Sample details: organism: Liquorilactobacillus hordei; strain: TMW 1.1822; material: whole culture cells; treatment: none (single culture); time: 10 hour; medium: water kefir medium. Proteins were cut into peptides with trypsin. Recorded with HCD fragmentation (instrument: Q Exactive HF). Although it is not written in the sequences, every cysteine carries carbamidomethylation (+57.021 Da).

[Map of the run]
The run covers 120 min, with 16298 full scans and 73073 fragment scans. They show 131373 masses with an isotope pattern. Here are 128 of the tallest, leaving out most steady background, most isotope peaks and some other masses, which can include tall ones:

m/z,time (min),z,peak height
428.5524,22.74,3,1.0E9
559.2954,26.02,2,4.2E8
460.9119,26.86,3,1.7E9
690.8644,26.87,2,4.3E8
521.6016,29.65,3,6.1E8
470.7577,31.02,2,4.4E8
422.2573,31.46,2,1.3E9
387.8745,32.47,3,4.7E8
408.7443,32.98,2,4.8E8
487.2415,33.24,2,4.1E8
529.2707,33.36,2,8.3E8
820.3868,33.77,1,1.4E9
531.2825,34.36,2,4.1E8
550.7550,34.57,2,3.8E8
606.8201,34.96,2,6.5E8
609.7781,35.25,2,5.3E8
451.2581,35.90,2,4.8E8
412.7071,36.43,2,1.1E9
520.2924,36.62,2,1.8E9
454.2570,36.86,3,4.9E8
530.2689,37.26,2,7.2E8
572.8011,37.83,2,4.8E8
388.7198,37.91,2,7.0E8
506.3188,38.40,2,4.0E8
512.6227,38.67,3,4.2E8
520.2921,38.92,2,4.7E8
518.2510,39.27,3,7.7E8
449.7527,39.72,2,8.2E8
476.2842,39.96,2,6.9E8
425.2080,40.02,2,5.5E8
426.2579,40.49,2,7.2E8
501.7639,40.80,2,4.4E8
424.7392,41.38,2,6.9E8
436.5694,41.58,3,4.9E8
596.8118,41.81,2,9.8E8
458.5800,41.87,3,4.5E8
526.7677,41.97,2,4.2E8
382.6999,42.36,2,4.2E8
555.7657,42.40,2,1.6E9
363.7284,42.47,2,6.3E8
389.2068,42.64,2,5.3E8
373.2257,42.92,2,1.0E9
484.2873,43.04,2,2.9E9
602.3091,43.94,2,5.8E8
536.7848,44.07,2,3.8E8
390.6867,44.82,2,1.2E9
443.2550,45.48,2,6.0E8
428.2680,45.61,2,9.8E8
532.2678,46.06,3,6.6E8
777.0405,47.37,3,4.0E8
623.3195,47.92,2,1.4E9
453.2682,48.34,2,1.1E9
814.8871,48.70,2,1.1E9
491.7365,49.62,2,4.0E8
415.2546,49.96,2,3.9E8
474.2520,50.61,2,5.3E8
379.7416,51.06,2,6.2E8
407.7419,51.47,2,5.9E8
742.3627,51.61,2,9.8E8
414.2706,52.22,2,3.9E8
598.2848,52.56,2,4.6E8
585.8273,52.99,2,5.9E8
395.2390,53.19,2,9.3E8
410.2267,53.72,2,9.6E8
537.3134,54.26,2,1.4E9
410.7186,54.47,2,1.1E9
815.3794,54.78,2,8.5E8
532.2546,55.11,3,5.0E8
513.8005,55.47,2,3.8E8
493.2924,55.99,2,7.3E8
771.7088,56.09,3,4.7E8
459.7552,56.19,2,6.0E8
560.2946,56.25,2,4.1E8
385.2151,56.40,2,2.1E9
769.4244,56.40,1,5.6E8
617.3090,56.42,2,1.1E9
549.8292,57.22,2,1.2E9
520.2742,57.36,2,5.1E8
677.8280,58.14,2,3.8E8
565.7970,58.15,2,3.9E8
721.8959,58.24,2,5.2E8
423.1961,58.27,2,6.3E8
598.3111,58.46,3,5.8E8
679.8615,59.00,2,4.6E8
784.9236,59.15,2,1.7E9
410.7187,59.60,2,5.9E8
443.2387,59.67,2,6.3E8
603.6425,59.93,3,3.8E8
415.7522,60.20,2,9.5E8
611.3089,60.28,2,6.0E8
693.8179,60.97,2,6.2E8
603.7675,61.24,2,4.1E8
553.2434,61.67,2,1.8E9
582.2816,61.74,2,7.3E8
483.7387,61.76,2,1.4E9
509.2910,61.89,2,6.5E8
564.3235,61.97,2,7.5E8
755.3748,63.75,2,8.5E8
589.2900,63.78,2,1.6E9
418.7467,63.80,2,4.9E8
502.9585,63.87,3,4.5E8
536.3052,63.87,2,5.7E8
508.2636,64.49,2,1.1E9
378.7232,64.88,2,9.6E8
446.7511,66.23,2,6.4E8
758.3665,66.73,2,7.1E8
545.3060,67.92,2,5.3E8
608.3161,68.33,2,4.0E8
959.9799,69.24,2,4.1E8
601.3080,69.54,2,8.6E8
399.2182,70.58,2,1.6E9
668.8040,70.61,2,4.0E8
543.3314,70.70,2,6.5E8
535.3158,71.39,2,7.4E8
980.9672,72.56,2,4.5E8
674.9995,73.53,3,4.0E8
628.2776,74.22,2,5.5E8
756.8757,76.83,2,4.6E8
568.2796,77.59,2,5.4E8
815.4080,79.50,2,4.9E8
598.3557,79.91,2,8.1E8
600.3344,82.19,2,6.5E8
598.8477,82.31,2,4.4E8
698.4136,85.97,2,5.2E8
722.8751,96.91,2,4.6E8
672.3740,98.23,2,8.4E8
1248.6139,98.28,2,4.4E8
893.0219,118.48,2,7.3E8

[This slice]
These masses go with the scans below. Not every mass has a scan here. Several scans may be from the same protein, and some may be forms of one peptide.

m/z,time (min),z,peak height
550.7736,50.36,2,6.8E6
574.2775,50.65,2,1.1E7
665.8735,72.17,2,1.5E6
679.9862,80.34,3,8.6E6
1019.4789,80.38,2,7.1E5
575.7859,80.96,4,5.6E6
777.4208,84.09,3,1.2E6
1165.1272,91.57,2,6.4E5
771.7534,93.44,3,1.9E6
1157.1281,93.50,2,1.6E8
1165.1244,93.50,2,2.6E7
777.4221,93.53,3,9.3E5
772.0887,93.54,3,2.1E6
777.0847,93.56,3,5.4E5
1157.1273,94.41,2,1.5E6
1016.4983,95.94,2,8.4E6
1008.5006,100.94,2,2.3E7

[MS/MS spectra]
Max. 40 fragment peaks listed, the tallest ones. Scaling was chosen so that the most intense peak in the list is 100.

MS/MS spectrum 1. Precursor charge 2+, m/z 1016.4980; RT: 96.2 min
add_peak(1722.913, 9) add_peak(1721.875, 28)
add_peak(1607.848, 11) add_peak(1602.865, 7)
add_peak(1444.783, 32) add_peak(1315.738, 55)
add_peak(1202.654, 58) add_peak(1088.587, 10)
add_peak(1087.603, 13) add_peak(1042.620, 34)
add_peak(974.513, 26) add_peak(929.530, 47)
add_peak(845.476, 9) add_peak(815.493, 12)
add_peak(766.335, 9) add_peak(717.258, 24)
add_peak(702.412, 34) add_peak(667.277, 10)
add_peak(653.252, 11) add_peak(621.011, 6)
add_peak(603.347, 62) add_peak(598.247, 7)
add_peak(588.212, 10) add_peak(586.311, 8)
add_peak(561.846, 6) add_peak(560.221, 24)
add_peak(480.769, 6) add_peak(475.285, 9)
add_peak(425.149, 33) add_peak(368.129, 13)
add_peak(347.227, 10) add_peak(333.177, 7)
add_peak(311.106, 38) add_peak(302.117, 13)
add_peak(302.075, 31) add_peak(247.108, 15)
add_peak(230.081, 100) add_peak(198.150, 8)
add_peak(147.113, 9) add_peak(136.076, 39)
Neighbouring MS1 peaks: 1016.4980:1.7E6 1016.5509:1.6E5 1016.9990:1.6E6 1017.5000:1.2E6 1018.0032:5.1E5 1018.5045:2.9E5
Call: YM[+15.9949]GGYELCLNLVQQTVK - very strong
Fragment matches:
y5 603.347
y10 1202.654
y11 1315.738
y8 929.530
Y immonium 136.076
b2 311.106
y6 702.412
y9 1042.620
b4 425.149
y12 1444.783
y15 1721.875
b6 717.258
a5 560.221
b2-CH4SO 247.108
b3 368.129
y7 815.493
y13 1607.848
b6-CH4SO 653.252
b5 588.212
y3 347.227
y4 475.285
b7-CH4SO 766.335
y1 147.113
y5-NH3 586.311

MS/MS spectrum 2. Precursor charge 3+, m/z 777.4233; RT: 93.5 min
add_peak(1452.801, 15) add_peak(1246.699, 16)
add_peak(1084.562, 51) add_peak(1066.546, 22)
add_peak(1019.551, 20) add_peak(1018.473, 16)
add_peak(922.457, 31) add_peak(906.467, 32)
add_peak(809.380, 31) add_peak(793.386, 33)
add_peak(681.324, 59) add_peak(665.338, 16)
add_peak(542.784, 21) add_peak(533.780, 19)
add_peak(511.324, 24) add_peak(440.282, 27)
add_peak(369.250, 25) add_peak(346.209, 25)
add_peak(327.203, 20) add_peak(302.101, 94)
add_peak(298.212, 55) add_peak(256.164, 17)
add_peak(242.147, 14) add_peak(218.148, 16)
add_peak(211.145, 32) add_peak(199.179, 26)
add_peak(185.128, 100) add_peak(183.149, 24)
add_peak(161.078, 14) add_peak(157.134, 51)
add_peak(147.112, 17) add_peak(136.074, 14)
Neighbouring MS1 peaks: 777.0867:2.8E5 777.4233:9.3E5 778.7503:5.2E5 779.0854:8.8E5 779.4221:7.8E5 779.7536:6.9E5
Call: AILAAAQETNTPILIQTSM[+15.9949]GAAK selected as M+1 - very strong
Fragment matches:
b2 185.128
y7 681.324
b3 298.212
a2 157.134
b11 1084.562
PI internal 211.145
y9 922.457
y8 809.380
b5 440.282
y4 346.209
b4 369.250
PI-CO internal 183.149
b6 511.324
b11-H2O 1066.546
LAAA internal 327.203
LAA internal 256.164
y1 147.112
y2 218.148
IQ internal 242.147

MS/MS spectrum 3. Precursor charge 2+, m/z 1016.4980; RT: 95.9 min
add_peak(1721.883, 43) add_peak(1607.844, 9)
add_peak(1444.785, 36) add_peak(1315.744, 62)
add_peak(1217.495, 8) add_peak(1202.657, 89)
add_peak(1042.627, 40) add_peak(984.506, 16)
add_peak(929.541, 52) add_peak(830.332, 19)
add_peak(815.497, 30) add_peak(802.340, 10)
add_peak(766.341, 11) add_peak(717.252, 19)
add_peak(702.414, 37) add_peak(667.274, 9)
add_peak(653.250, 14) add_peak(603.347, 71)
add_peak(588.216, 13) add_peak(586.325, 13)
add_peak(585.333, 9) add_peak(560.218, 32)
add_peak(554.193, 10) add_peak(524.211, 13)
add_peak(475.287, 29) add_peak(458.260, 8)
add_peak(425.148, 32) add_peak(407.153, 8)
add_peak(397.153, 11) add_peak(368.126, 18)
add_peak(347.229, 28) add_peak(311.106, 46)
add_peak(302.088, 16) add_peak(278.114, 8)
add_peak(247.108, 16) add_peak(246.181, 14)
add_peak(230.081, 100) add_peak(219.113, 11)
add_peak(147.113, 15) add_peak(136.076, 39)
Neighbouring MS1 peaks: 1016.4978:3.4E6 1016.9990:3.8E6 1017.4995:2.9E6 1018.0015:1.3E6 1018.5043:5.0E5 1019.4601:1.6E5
The same precursor as scan 1 and at about the same time. The peaks in common include scan 1's y7, y8, y9, y10, y11, y12, y13 and y15.
Call: YM[+15.9949]GGYELCLNLVQQTVK - very strong
Fragment matches:
y10 1202.657
y5 603.347
y11 1315.744
y8 929.541
b2 311.106
y15 1721.883
y9 1042.627
Y immonium 136.076
y6 702.414
y12 1444.785
a5 560.218
b4 425.148
y7 815.497
y4 475.287
y3 347.229
b6 717.252
b7 830.332
b3 368.126
b2-CH4SO 247.108
y1 147.113
y2 246.181
b5-CH4SO 524.211
y5-NH3 586.325
b5 588.216
b7-CH4SO 766.341
a4 397.153
a7 802.340
y13 1607.844
y5-H2O 585.333
GGYE internal 407.153
GGY internal 278.114
y4-NH3 458.260
b10 1217.495

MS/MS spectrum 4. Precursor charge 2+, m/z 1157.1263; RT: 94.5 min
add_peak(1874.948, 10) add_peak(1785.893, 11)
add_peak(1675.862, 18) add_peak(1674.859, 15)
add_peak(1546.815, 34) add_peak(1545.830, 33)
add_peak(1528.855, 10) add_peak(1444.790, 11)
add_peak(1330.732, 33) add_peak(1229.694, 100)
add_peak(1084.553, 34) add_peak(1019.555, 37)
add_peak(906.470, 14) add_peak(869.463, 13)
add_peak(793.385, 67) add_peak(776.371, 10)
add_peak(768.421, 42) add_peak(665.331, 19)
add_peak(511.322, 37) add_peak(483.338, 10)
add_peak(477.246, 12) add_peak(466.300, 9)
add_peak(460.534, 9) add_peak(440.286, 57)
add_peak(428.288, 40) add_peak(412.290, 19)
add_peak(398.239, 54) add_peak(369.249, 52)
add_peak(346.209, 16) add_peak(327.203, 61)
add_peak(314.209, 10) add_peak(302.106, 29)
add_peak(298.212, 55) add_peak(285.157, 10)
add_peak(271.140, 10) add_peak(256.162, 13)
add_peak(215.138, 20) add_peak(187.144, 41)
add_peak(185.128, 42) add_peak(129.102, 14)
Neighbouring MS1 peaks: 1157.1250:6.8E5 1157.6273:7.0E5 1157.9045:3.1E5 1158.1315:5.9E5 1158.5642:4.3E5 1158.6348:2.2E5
Call: AILAAAQETNTPILIQTSMGAAK - very strong
Fragment matches:
y12 1229.694
y8 793.385
LAAA internal 327.203
b5 440.286
b3 298.212
b4 369.249
b8 768.421
b2 185.128
y10 1019.555
b6 511.322
b11 1084.553
y15 1545.830
y13 1330.732
a5 412.290
y7 665.331
y16 iso1 1675.862
y4 346.209
y16 1674.859
y1-H2O 129.102
y9 906.470
b9 869.463
y5 477.246
y14 1444.790
y17-NH3 1785.893
y8-NH3 776.371
AAQ internal 271.140

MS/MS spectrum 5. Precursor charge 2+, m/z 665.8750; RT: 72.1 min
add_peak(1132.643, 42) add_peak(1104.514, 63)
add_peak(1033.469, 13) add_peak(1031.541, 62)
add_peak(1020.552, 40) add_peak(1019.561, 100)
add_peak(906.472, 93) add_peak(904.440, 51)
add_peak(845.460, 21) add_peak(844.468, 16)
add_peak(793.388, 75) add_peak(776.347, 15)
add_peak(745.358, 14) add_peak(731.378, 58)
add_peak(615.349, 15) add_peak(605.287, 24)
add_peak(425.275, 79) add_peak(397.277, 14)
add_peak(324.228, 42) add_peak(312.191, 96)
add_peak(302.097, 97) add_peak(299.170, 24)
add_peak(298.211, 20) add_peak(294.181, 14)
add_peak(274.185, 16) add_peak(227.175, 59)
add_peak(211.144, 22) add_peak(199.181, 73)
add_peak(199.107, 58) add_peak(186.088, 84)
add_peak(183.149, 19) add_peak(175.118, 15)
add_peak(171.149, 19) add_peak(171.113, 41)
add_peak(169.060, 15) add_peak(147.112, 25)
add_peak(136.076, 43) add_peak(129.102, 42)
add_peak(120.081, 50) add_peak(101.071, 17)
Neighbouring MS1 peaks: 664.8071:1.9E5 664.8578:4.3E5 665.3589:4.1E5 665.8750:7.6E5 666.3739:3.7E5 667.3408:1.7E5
Relative to scan 4, the neutral mass is about 982.50 Da lighter. Shared peaks include that scan's y8, y9 and y10.
Call: TPILIQTSMGAAK - very strong
Fragment matches:
y10 1019.561
b3 312.191
y9 906.472
b4 425.275
y8 793.388
b2 199.107
y1-H2O 129.102
y11 1132.643
PIL internal 324.228
a2 171.113
y1 147.112
Q immonium 101.071
y12^2+ 615.349
b3-H2O 294.181

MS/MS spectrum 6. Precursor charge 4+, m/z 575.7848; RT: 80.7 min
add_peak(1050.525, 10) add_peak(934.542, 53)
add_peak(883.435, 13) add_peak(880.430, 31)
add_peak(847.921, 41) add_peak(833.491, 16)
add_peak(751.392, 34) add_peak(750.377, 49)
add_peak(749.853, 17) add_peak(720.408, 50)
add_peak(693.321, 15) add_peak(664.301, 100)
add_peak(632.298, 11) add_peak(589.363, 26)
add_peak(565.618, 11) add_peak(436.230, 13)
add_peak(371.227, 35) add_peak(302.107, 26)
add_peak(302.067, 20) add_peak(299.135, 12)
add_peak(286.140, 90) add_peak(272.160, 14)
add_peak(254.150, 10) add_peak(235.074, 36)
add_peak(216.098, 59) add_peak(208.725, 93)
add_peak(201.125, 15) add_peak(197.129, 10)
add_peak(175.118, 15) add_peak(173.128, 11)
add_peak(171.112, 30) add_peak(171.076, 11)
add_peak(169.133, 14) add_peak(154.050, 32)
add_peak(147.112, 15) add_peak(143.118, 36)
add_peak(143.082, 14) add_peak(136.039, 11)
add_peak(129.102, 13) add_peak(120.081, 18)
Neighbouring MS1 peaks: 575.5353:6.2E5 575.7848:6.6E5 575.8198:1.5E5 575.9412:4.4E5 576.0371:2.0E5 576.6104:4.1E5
Call: SM[+15.9949]GITVPVIMHLDHGNYEAAK selected as M+1 - moderate
Fragment matches:
y15^2+ 847.921
b2 235.074
y13^2+ 749.853
y2-NH3 201.125
y1 147.112
y12^2+ 693.321
y3-NH3 272.160
y1-H2O 129.102
b2-CH4SO 171.076
y15^3+ 565.618

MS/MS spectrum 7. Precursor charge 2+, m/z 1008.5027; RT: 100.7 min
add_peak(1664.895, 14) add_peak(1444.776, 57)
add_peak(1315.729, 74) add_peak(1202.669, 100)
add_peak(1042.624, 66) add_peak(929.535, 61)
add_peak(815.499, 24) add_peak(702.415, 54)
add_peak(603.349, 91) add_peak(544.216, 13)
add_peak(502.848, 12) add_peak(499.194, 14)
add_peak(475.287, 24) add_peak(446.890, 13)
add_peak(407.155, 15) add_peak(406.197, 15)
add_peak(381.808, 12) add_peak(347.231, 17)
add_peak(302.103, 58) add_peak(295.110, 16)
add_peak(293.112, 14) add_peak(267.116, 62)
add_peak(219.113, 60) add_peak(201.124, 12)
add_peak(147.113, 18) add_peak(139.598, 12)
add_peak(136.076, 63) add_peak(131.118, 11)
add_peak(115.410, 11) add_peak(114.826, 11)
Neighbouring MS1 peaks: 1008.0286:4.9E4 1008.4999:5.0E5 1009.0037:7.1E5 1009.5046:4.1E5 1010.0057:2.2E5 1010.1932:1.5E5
Compared with scan 1, the neutral mass is about 15.99 Da lighter. The peaks in common include scan 1's y5, y6, y7, y8, y9, y10, y11 and y12. Moved by the same mass: that scan's b2 to 295.110.
Call: YMGGYELCLNLVQQTVK - very strong
Fragment matches:
y10 1202.669
y5 603.349
y11 1315.729
y9 1042.624
Y immonium 136.076
a2 267.116
y8 929.535
y12 1444.776
y6 702.415
y4 475.287
y7 815.499
y1 147.113
y3 347.231
b2 295.110
YEL internal 406.197
GGYE internal 407.155
YE internal 293.112
y14 1664.895
TV internal 201.124

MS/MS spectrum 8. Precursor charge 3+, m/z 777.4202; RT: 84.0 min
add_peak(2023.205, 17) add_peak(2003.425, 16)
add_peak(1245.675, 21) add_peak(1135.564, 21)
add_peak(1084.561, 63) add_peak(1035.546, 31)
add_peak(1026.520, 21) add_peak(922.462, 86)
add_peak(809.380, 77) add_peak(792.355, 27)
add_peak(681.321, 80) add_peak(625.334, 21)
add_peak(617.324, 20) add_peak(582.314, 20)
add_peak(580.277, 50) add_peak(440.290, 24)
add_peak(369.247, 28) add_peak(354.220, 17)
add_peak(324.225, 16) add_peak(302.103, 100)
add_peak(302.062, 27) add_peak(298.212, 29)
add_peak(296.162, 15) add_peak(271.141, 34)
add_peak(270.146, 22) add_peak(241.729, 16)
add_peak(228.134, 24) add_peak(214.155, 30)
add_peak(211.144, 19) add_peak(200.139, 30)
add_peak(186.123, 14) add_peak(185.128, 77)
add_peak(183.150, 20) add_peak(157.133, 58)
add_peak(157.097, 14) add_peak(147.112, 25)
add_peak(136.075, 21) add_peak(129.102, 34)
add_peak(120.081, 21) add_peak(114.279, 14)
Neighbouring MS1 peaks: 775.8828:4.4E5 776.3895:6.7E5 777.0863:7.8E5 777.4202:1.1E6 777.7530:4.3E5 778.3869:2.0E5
Call: AILAAAQETNTPILIQTSM[+15.9949]GAAK selected as M+1 - very strong
Fragment matches:
y9 922.462
y7 681.321
b2 185.128
y8 809.380
b11 1084.561
a2 157.133
y6 580.277
AAQ internal 271.141
y1-H2O 129.102
y10 1035.546
y2-H2O 200.139
b3 298.212
b4 369.247
y8-NH3 792.355
y1 147.112
b5 440.290
y12 1245.675
PI-CO internal 183.150
y7-CH4SO 617.324
PI internal 211.144
PIL internal 324.225

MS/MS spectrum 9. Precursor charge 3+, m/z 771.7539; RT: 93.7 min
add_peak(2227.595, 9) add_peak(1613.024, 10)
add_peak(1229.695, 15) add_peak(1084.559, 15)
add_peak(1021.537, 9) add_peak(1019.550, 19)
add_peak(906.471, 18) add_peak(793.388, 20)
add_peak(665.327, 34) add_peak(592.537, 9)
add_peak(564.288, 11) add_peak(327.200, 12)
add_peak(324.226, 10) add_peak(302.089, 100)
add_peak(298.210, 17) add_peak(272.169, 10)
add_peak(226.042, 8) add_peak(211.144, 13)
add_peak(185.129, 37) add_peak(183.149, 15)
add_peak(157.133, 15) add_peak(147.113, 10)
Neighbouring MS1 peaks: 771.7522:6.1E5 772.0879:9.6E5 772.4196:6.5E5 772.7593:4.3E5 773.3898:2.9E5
The same neutral mass as scan 4, in a different charge state. The peaks in common include scan 4's b2, b3, b11, y7, y8, y9, y10 and y12.
Call: AILAAAQETNTPILIQTSMGAAK - strong
Fragment matches:
b2 185.129
y7 665.327
y8 793.388
y10 1019.550
y9 906.471
b3 298.210
b11 1084.559
y12 1229.695
a2 157.133
PI-CO internal 183.149
PI internal 211.144
y6 564.288
y1 147.113
PIL internal 324.226

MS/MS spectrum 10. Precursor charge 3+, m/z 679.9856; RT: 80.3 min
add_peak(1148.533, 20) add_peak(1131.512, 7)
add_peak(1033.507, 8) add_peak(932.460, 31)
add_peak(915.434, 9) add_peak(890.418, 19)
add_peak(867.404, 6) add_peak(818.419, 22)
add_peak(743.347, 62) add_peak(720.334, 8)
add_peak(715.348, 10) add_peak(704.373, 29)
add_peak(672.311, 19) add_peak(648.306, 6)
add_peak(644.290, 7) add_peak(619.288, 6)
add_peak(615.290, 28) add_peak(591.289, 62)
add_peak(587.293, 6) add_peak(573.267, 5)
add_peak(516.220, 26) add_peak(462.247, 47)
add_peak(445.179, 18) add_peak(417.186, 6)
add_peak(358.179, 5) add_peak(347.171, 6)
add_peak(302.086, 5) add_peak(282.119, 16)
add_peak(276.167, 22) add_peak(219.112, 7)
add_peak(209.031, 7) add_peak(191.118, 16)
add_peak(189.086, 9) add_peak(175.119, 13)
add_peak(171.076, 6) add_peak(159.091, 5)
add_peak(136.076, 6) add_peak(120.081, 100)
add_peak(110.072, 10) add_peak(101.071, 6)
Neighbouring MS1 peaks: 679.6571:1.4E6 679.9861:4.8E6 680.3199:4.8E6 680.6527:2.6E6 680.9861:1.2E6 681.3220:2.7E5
Call: SGHYAVGAFN[+0.9840]TNNLEWTR - very strong
Fragment matches:
F immonium 120.081
y4 591.289
b8 743.347
y3 462.247
y7 932.460
y5 704.373
b6 615.290
b5 516.220
y2 276.167
y6 818.419
y9 1148.533
b9 890.418
b7 672.311
b4 445.179
AF-CO internal 191.118
b3 282.119
y1 175.119
a8 715.348
H immonium 110.072
y7-NH3 915.434
y8 1033.507
y9-NH3 1131.512
AF internal 219.112
y10^2+ 648.306
Y immonium 136.076
a6 587.293
a4 417.186
W immonium 159.091

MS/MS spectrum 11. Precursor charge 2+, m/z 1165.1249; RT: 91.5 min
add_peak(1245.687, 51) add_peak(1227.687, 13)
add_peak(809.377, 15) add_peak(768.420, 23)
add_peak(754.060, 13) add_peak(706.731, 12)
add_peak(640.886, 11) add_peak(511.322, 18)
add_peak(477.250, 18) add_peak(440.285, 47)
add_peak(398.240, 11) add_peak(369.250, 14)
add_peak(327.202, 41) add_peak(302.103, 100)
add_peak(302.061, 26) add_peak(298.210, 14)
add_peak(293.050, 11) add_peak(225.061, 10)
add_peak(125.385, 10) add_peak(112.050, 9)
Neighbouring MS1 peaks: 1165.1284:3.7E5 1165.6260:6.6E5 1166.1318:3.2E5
Compared with scan 9, the neutral mass is about 16.00 Da heavier. Recurring here: that scan's b3. Moved by the same mass: scan 9's y8 to 809.377, y12 to 1245.687.
Call: AILAAAQETNTPILIQTSM[+15.9949]GAAK - strong
Fragment matches:
y12 1245.687
b5 440.285
LAAA internal 327.202
b8 768.420
b6 511.322
y8 809.377
b4 369.250
b3 298.210
y12-H2O 1227.687

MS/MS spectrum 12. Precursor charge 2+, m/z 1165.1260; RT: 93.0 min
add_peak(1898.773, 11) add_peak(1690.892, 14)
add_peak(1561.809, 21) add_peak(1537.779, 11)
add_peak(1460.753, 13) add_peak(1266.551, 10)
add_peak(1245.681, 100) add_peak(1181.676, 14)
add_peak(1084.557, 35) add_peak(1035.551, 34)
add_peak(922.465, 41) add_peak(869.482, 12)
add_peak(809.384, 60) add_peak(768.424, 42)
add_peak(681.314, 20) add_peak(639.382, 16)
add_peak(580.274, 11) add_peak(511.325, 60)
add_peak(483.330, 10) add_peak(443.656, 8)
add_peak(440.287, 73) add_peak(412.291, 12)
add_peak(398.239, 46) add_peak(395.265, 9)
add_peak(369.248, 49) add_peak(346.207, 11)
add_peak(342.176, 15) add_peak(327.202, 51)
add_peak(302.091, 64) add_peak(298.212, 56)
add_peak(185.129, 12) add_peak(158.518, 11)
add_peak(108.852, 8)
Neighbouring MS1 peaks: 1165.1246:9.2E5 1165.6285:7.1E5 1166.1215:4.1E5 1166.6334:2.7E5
The same precursor as scan 11, but 2 min later. Recurring here: scan 11's b3, b4, b5, b6, b8, y8 and y12.
Call: AILAAAQETNTPILIQTSM[+15.9949]GAAK - very strong
Fragment matches:
y12 1245.681
b5 440.287
b6 511.325
y8 809.384
b3 298.212
LAAA internal 327.202
b4 369.248
b8 768.424
y9 922.465
b11 1084.557
y10 1035.551
y15 1561.809
y7 681.314
b7 639.382
AAAQ internal 342.176
y16 1690.892
y14 1460.753
b2 185.129
b9 869.482
a5 412.291
y6 580.274
y4 346.207
a6 483.330

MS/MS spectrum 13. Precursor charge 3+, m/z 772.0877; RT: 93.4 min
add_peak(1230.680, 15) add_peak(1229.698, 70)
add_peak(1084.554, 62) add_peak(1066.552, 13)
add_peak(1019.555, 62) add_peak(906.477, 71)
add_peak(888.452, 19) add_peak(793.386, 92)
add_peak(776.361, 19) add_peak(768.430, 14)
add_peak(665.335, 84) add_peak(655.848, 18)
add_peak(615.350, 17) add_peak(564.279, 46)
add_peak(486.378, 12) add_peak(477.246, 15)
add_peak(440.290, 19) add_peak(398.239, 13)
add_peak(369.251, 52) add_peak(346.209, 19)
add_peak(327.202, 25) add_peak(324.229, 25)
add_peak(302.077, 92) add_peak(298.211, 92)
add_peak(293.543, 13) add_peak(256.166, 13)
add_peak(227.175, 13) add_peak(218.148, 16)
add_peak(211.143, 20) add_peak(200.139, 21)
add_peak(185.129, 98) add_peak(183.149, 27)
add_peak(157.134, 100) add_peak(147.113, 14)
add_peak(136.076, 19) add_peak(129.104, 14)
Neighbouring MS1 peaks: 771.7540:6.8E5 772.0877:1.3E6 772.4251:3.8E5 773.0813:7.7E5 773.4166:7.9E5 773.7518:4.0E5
Call: AILAAAQETNTPILIQTSMGAAK selected as M+1 - very strong
Fragment matches:
a2 157.134
b2 185.129
b3 298.211
y8 793.386
y7 665.335
y9 906.477
y12 1229.698
b11 1084.554
y10 1019.555
b4 369.251
y6 564.279
PI-CO internal 183.149
PIL internal 324.229
LAAA internal 327.202
y2-H2O 200.139
PI internal 211.143
y8-NH3 776.361
b5 440.290
y9-H2O 888.452
y4 346.209
y12^2+ 615.350
y2 218.148
y5 477.246
y1-H2O 129.104
b8 768.430
y1 147.113
LAA internal 256.166
b11-H2O 1066.552
IL internal 227.175

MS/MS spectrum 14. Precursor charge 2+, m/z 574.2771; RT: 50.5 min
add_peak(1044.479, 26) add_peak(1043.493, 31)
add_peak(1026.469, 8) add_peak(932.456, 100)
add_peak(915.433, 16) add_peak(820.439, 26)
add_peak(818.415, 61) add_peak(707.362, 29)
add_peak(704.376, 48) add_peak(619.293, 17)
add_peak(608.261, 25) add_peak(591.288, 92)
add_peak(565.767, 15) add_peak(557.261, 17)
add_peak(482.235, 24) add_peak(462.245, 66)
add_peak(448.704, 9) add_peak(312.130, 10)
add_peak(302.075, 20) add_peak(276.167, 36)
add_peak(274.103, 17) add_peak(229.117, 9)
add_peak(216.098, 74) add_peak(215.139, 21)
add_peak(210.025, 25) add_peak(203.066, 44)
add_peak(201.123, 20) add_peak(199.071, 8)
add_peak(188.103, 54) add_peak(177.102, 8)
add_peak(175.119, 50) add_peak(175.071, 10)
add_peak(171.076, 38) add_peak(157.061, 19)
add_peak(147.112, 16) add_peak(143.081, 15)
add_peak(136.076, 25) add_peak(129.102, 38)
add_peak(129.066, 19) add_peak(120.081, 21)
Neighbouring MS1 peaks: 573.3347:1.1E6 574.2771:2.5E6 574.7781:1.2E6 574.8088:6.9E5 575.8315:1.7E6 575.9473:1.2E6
Against scan 10, the neutral mass is about 890.40 Da lighter. The peaks in common include scan 10's y1, y2, y3, y4, y5, y6 and y7.
Call: NTNNLEWTR - very strong
Fragment matches:
y7 932.456
y4 591.288
b2 216.098
y3 462.245
y6 818.415
a2 188.103
y1 175.119
y5 704.376
y2 276.167
y7-NH3 915.433
precursor-NH3^2+ 565.767
b3-H2O 312.130
b2-NH3 199.071

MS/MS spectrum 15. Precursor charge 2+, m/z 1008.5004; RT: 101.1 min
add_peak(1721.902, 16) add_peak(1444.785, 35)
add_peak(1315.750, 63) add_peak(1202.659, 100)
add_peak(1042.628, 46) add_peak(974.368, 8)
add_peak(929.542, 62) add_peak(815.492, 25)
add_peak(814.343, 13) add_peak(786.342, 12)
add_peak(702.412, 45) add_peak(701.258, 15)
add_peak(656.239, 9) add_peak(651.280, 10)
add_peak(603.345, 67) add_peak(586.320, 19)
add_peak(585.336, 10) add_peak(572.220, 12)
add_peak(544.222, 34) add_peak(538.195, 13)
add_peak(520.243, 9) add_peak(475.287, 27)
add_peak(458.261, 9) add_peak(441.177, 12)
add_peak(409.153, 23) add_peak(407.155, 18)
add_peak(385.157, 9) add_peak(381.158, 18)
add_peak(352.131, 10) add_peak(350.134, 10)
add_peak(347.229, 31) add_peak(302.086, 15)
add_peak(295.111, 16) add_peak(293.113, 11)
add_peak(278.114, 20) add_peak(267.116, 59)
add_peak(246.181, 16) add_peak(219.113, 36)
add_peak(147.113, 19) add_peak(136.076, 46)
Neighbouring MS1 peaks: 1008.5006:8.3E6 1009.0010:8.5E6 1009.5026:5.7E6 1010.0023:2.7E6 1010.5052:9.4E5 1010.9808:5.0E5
Same precursor as scan 7 and at about the same time. Shared peaks include scan 7's y5, y6, y7, y8, y9, y10, y11 and y12.
Call: YMGGYELCLNLVQQTVK - very strong
Fragment matches:
y10 1202.659
y5 603.345
y11 1315.750
y8 929.542
a2 267.116
Y immonium 136.076
y9 1042.628
y6 702.412
y12 1444.785
a5 544.222
y3 347.229
y4 475.287
y7 815.492
b4 409.153
GGY internal 278.114
y1 147.113
y5-NH3 586.320
a4 381.158
GGYE internal 407.155
y2 246.181
b2 295.111
y15 1721.902
b6 701.258
b7 814.343
b5 572.220
YE internal 293.113
b3 352.131
y5-H2O 585.336
GYE internal 350.134
y4-NH3 458.261
b8 974.368

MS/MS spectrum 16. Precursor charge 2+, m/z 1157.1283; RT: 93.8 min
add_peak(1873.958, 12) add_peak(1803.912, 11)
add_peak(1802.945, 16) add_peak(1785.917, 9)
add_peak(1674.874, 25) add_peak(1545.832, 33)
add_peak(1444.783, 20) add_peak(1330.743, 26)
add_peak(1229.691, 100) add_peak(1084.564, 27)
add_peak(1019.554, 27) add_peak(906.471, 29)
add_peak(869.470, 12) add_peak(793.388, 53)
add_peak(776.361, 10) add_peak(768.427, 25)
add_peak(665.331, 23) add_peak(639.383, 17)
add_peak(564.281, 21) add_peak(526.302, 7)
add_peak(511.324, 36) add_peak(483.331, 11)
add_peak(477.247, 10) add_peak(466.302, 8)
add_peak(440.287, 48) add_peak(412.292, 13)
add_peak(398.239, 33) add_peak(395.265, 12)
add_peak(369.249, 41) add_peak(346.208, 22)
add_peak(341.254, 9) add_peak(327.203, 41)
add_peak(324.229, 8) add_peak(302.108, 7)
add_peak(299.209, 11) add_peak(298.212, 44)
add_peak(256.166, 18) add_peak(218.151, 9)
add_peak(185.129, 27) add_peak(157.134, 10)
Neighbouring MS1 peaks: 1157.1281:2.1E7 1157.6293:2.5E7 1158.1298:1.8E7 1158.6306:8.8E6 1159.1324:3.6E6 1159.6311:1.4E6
Same neutral mass as scan 9, at another charge and at about the same time. Shared peaks include scan 9's b3, b11, y6, y7, y8, y9, y10 and y12.
Call: AILAAAQETNTPILIQTSMGAAK - very strong
Fragment matches:
y12 1229.691
y8 793.388
b5 440.287
b3 298.212
LAAA internal 327.203
b4 369.249
b6 511.324
y15 1545.832
y9 906.471
y10 1019.554
b11 1084.564
b2 185.129
y13 1330.743
b8 768.427
y16 1674.874
y7 665.331
y4 346.208
y6 564.281
y14 1444.783
LAA internal 256.166
b7 639.383
y17 1802.945
a5 412.292
y18 1873.958
b9 869.470
a6 483.331
y8-NH3 776.361
y5 477.247
a2 157.134
y17-NH3 1785.917
y2 218.151
a4 341.254
PIL internal 324.229

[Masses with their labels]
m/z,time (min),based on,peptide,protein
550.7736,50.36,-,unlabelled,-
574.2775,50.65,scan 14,NTNNLEWTR,"Fructose-1,6-bisphosphate aldolase, class II (A0A3Q8CKL4)"
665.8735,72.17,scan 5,TPILIQTSMGAAK,"Fructose-1,6-bisphosphate aldolase, class II (A0A3Q8CKL4)"
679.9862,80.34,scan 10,SGHYAVGAFN[+0.9840]TNNLEWTR,"Fructose-1,6-bisphosphate aldolase, class II (A0A3Q8CKL4)"
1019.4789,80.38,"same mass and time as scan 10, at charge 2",SGHYAVGAFN[+0.9840]TNNLEWTR,"Fructose-1,6-bisphosphate aldolase, class II (A0A3Q8CKL4)"
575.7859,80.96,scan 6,SM[+15.9949]GITVPVIMHLDHGNYEAAK selected as M+1 (uncertain),"Fructose-1,6-bisphosphate aldolase, class II (A0A3Q8CKL4), if the peptide is right"
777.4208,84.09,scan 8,AILAAAQETNTPILIQTSM[+15.9949]GAAK selected as M+1,"Fructose-1,6-bisphosphate aldolase, class II (A0A3Q8CKL4)"
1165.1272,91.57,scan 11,AILAAAQETNTPILIQTSM[+15.9949]GAAK,"Fructose-1,6-bisphosphate aldolase, class II (A0A3Q8CKL4)"
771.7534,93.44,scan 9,AILAAAQETNTPILIQTSMGAAK,"Fructose-1,6-bisphosphate aldolase, class II (A0A3Q8CKL4)"
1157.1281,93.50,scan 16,AILAAAQETNTPILIQTSMGAAK,"Fructose-1,6-bisphosphate aldolase, class II (A0A3Q8CKL4)"
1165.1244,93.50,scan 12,AILAAAQETNTPILIQTSM[+15.9949]GAAK,"Fructose-1,6-bisphosphate aldolase, class II (A0A3Q8CKL4)"
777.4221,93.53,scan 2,AILAAAQETNTPILIQTSM[+15.9949]GAAK selected as M+1,"Fructose-1,6-bisphosphate aldolase, class II (A0A3Q8CKL4)"
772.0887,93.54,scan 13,AILAAAQETNTPILIQTSMGAAK selected as M+1,"Fructose-1,6-bisphosphate aldolase, class II (A0A3Q8CKL4)"
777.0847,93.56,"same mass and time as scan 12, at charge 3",AILAAAQETNTPILIQTSM[+15.9949]GAAK,"Fructose-1,6-bisphosphate aldolase, class II (A0A3Q8CKL4)"
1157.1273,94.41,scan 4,AILAAAQETNTPILIQTSMGAAK,"Fructose-1,6-bisphosphate aldolase, class II (A0A3Q8CKL4)"
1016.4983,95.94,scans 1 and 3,YM[+15.9949]GGYELCLNLVQQTVK,"Fructose-1,6-bisphosphate aldolase, class II (A0A3Q8CKL4)"
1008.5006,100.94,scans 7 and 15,YMGGYELCLNLVQQTVK,"Fructose-1,6-bisphosphate aldolase, class II (A0A3Q8CKL4)"

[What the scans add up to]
- Scans 1, 2, 3, 4, 5, 7, 8, 9, 10, 11, 12, 13, 14, 15 and 16: 5 peptides of Fructose-1,6-bisphosphate aldolase, class II (BSQ49_08535, A0A3Q8CKL4, Liquorilactobacillus hordei). These scans cover residues 15-72 of its 287 residues. Scan 6 may belong here too.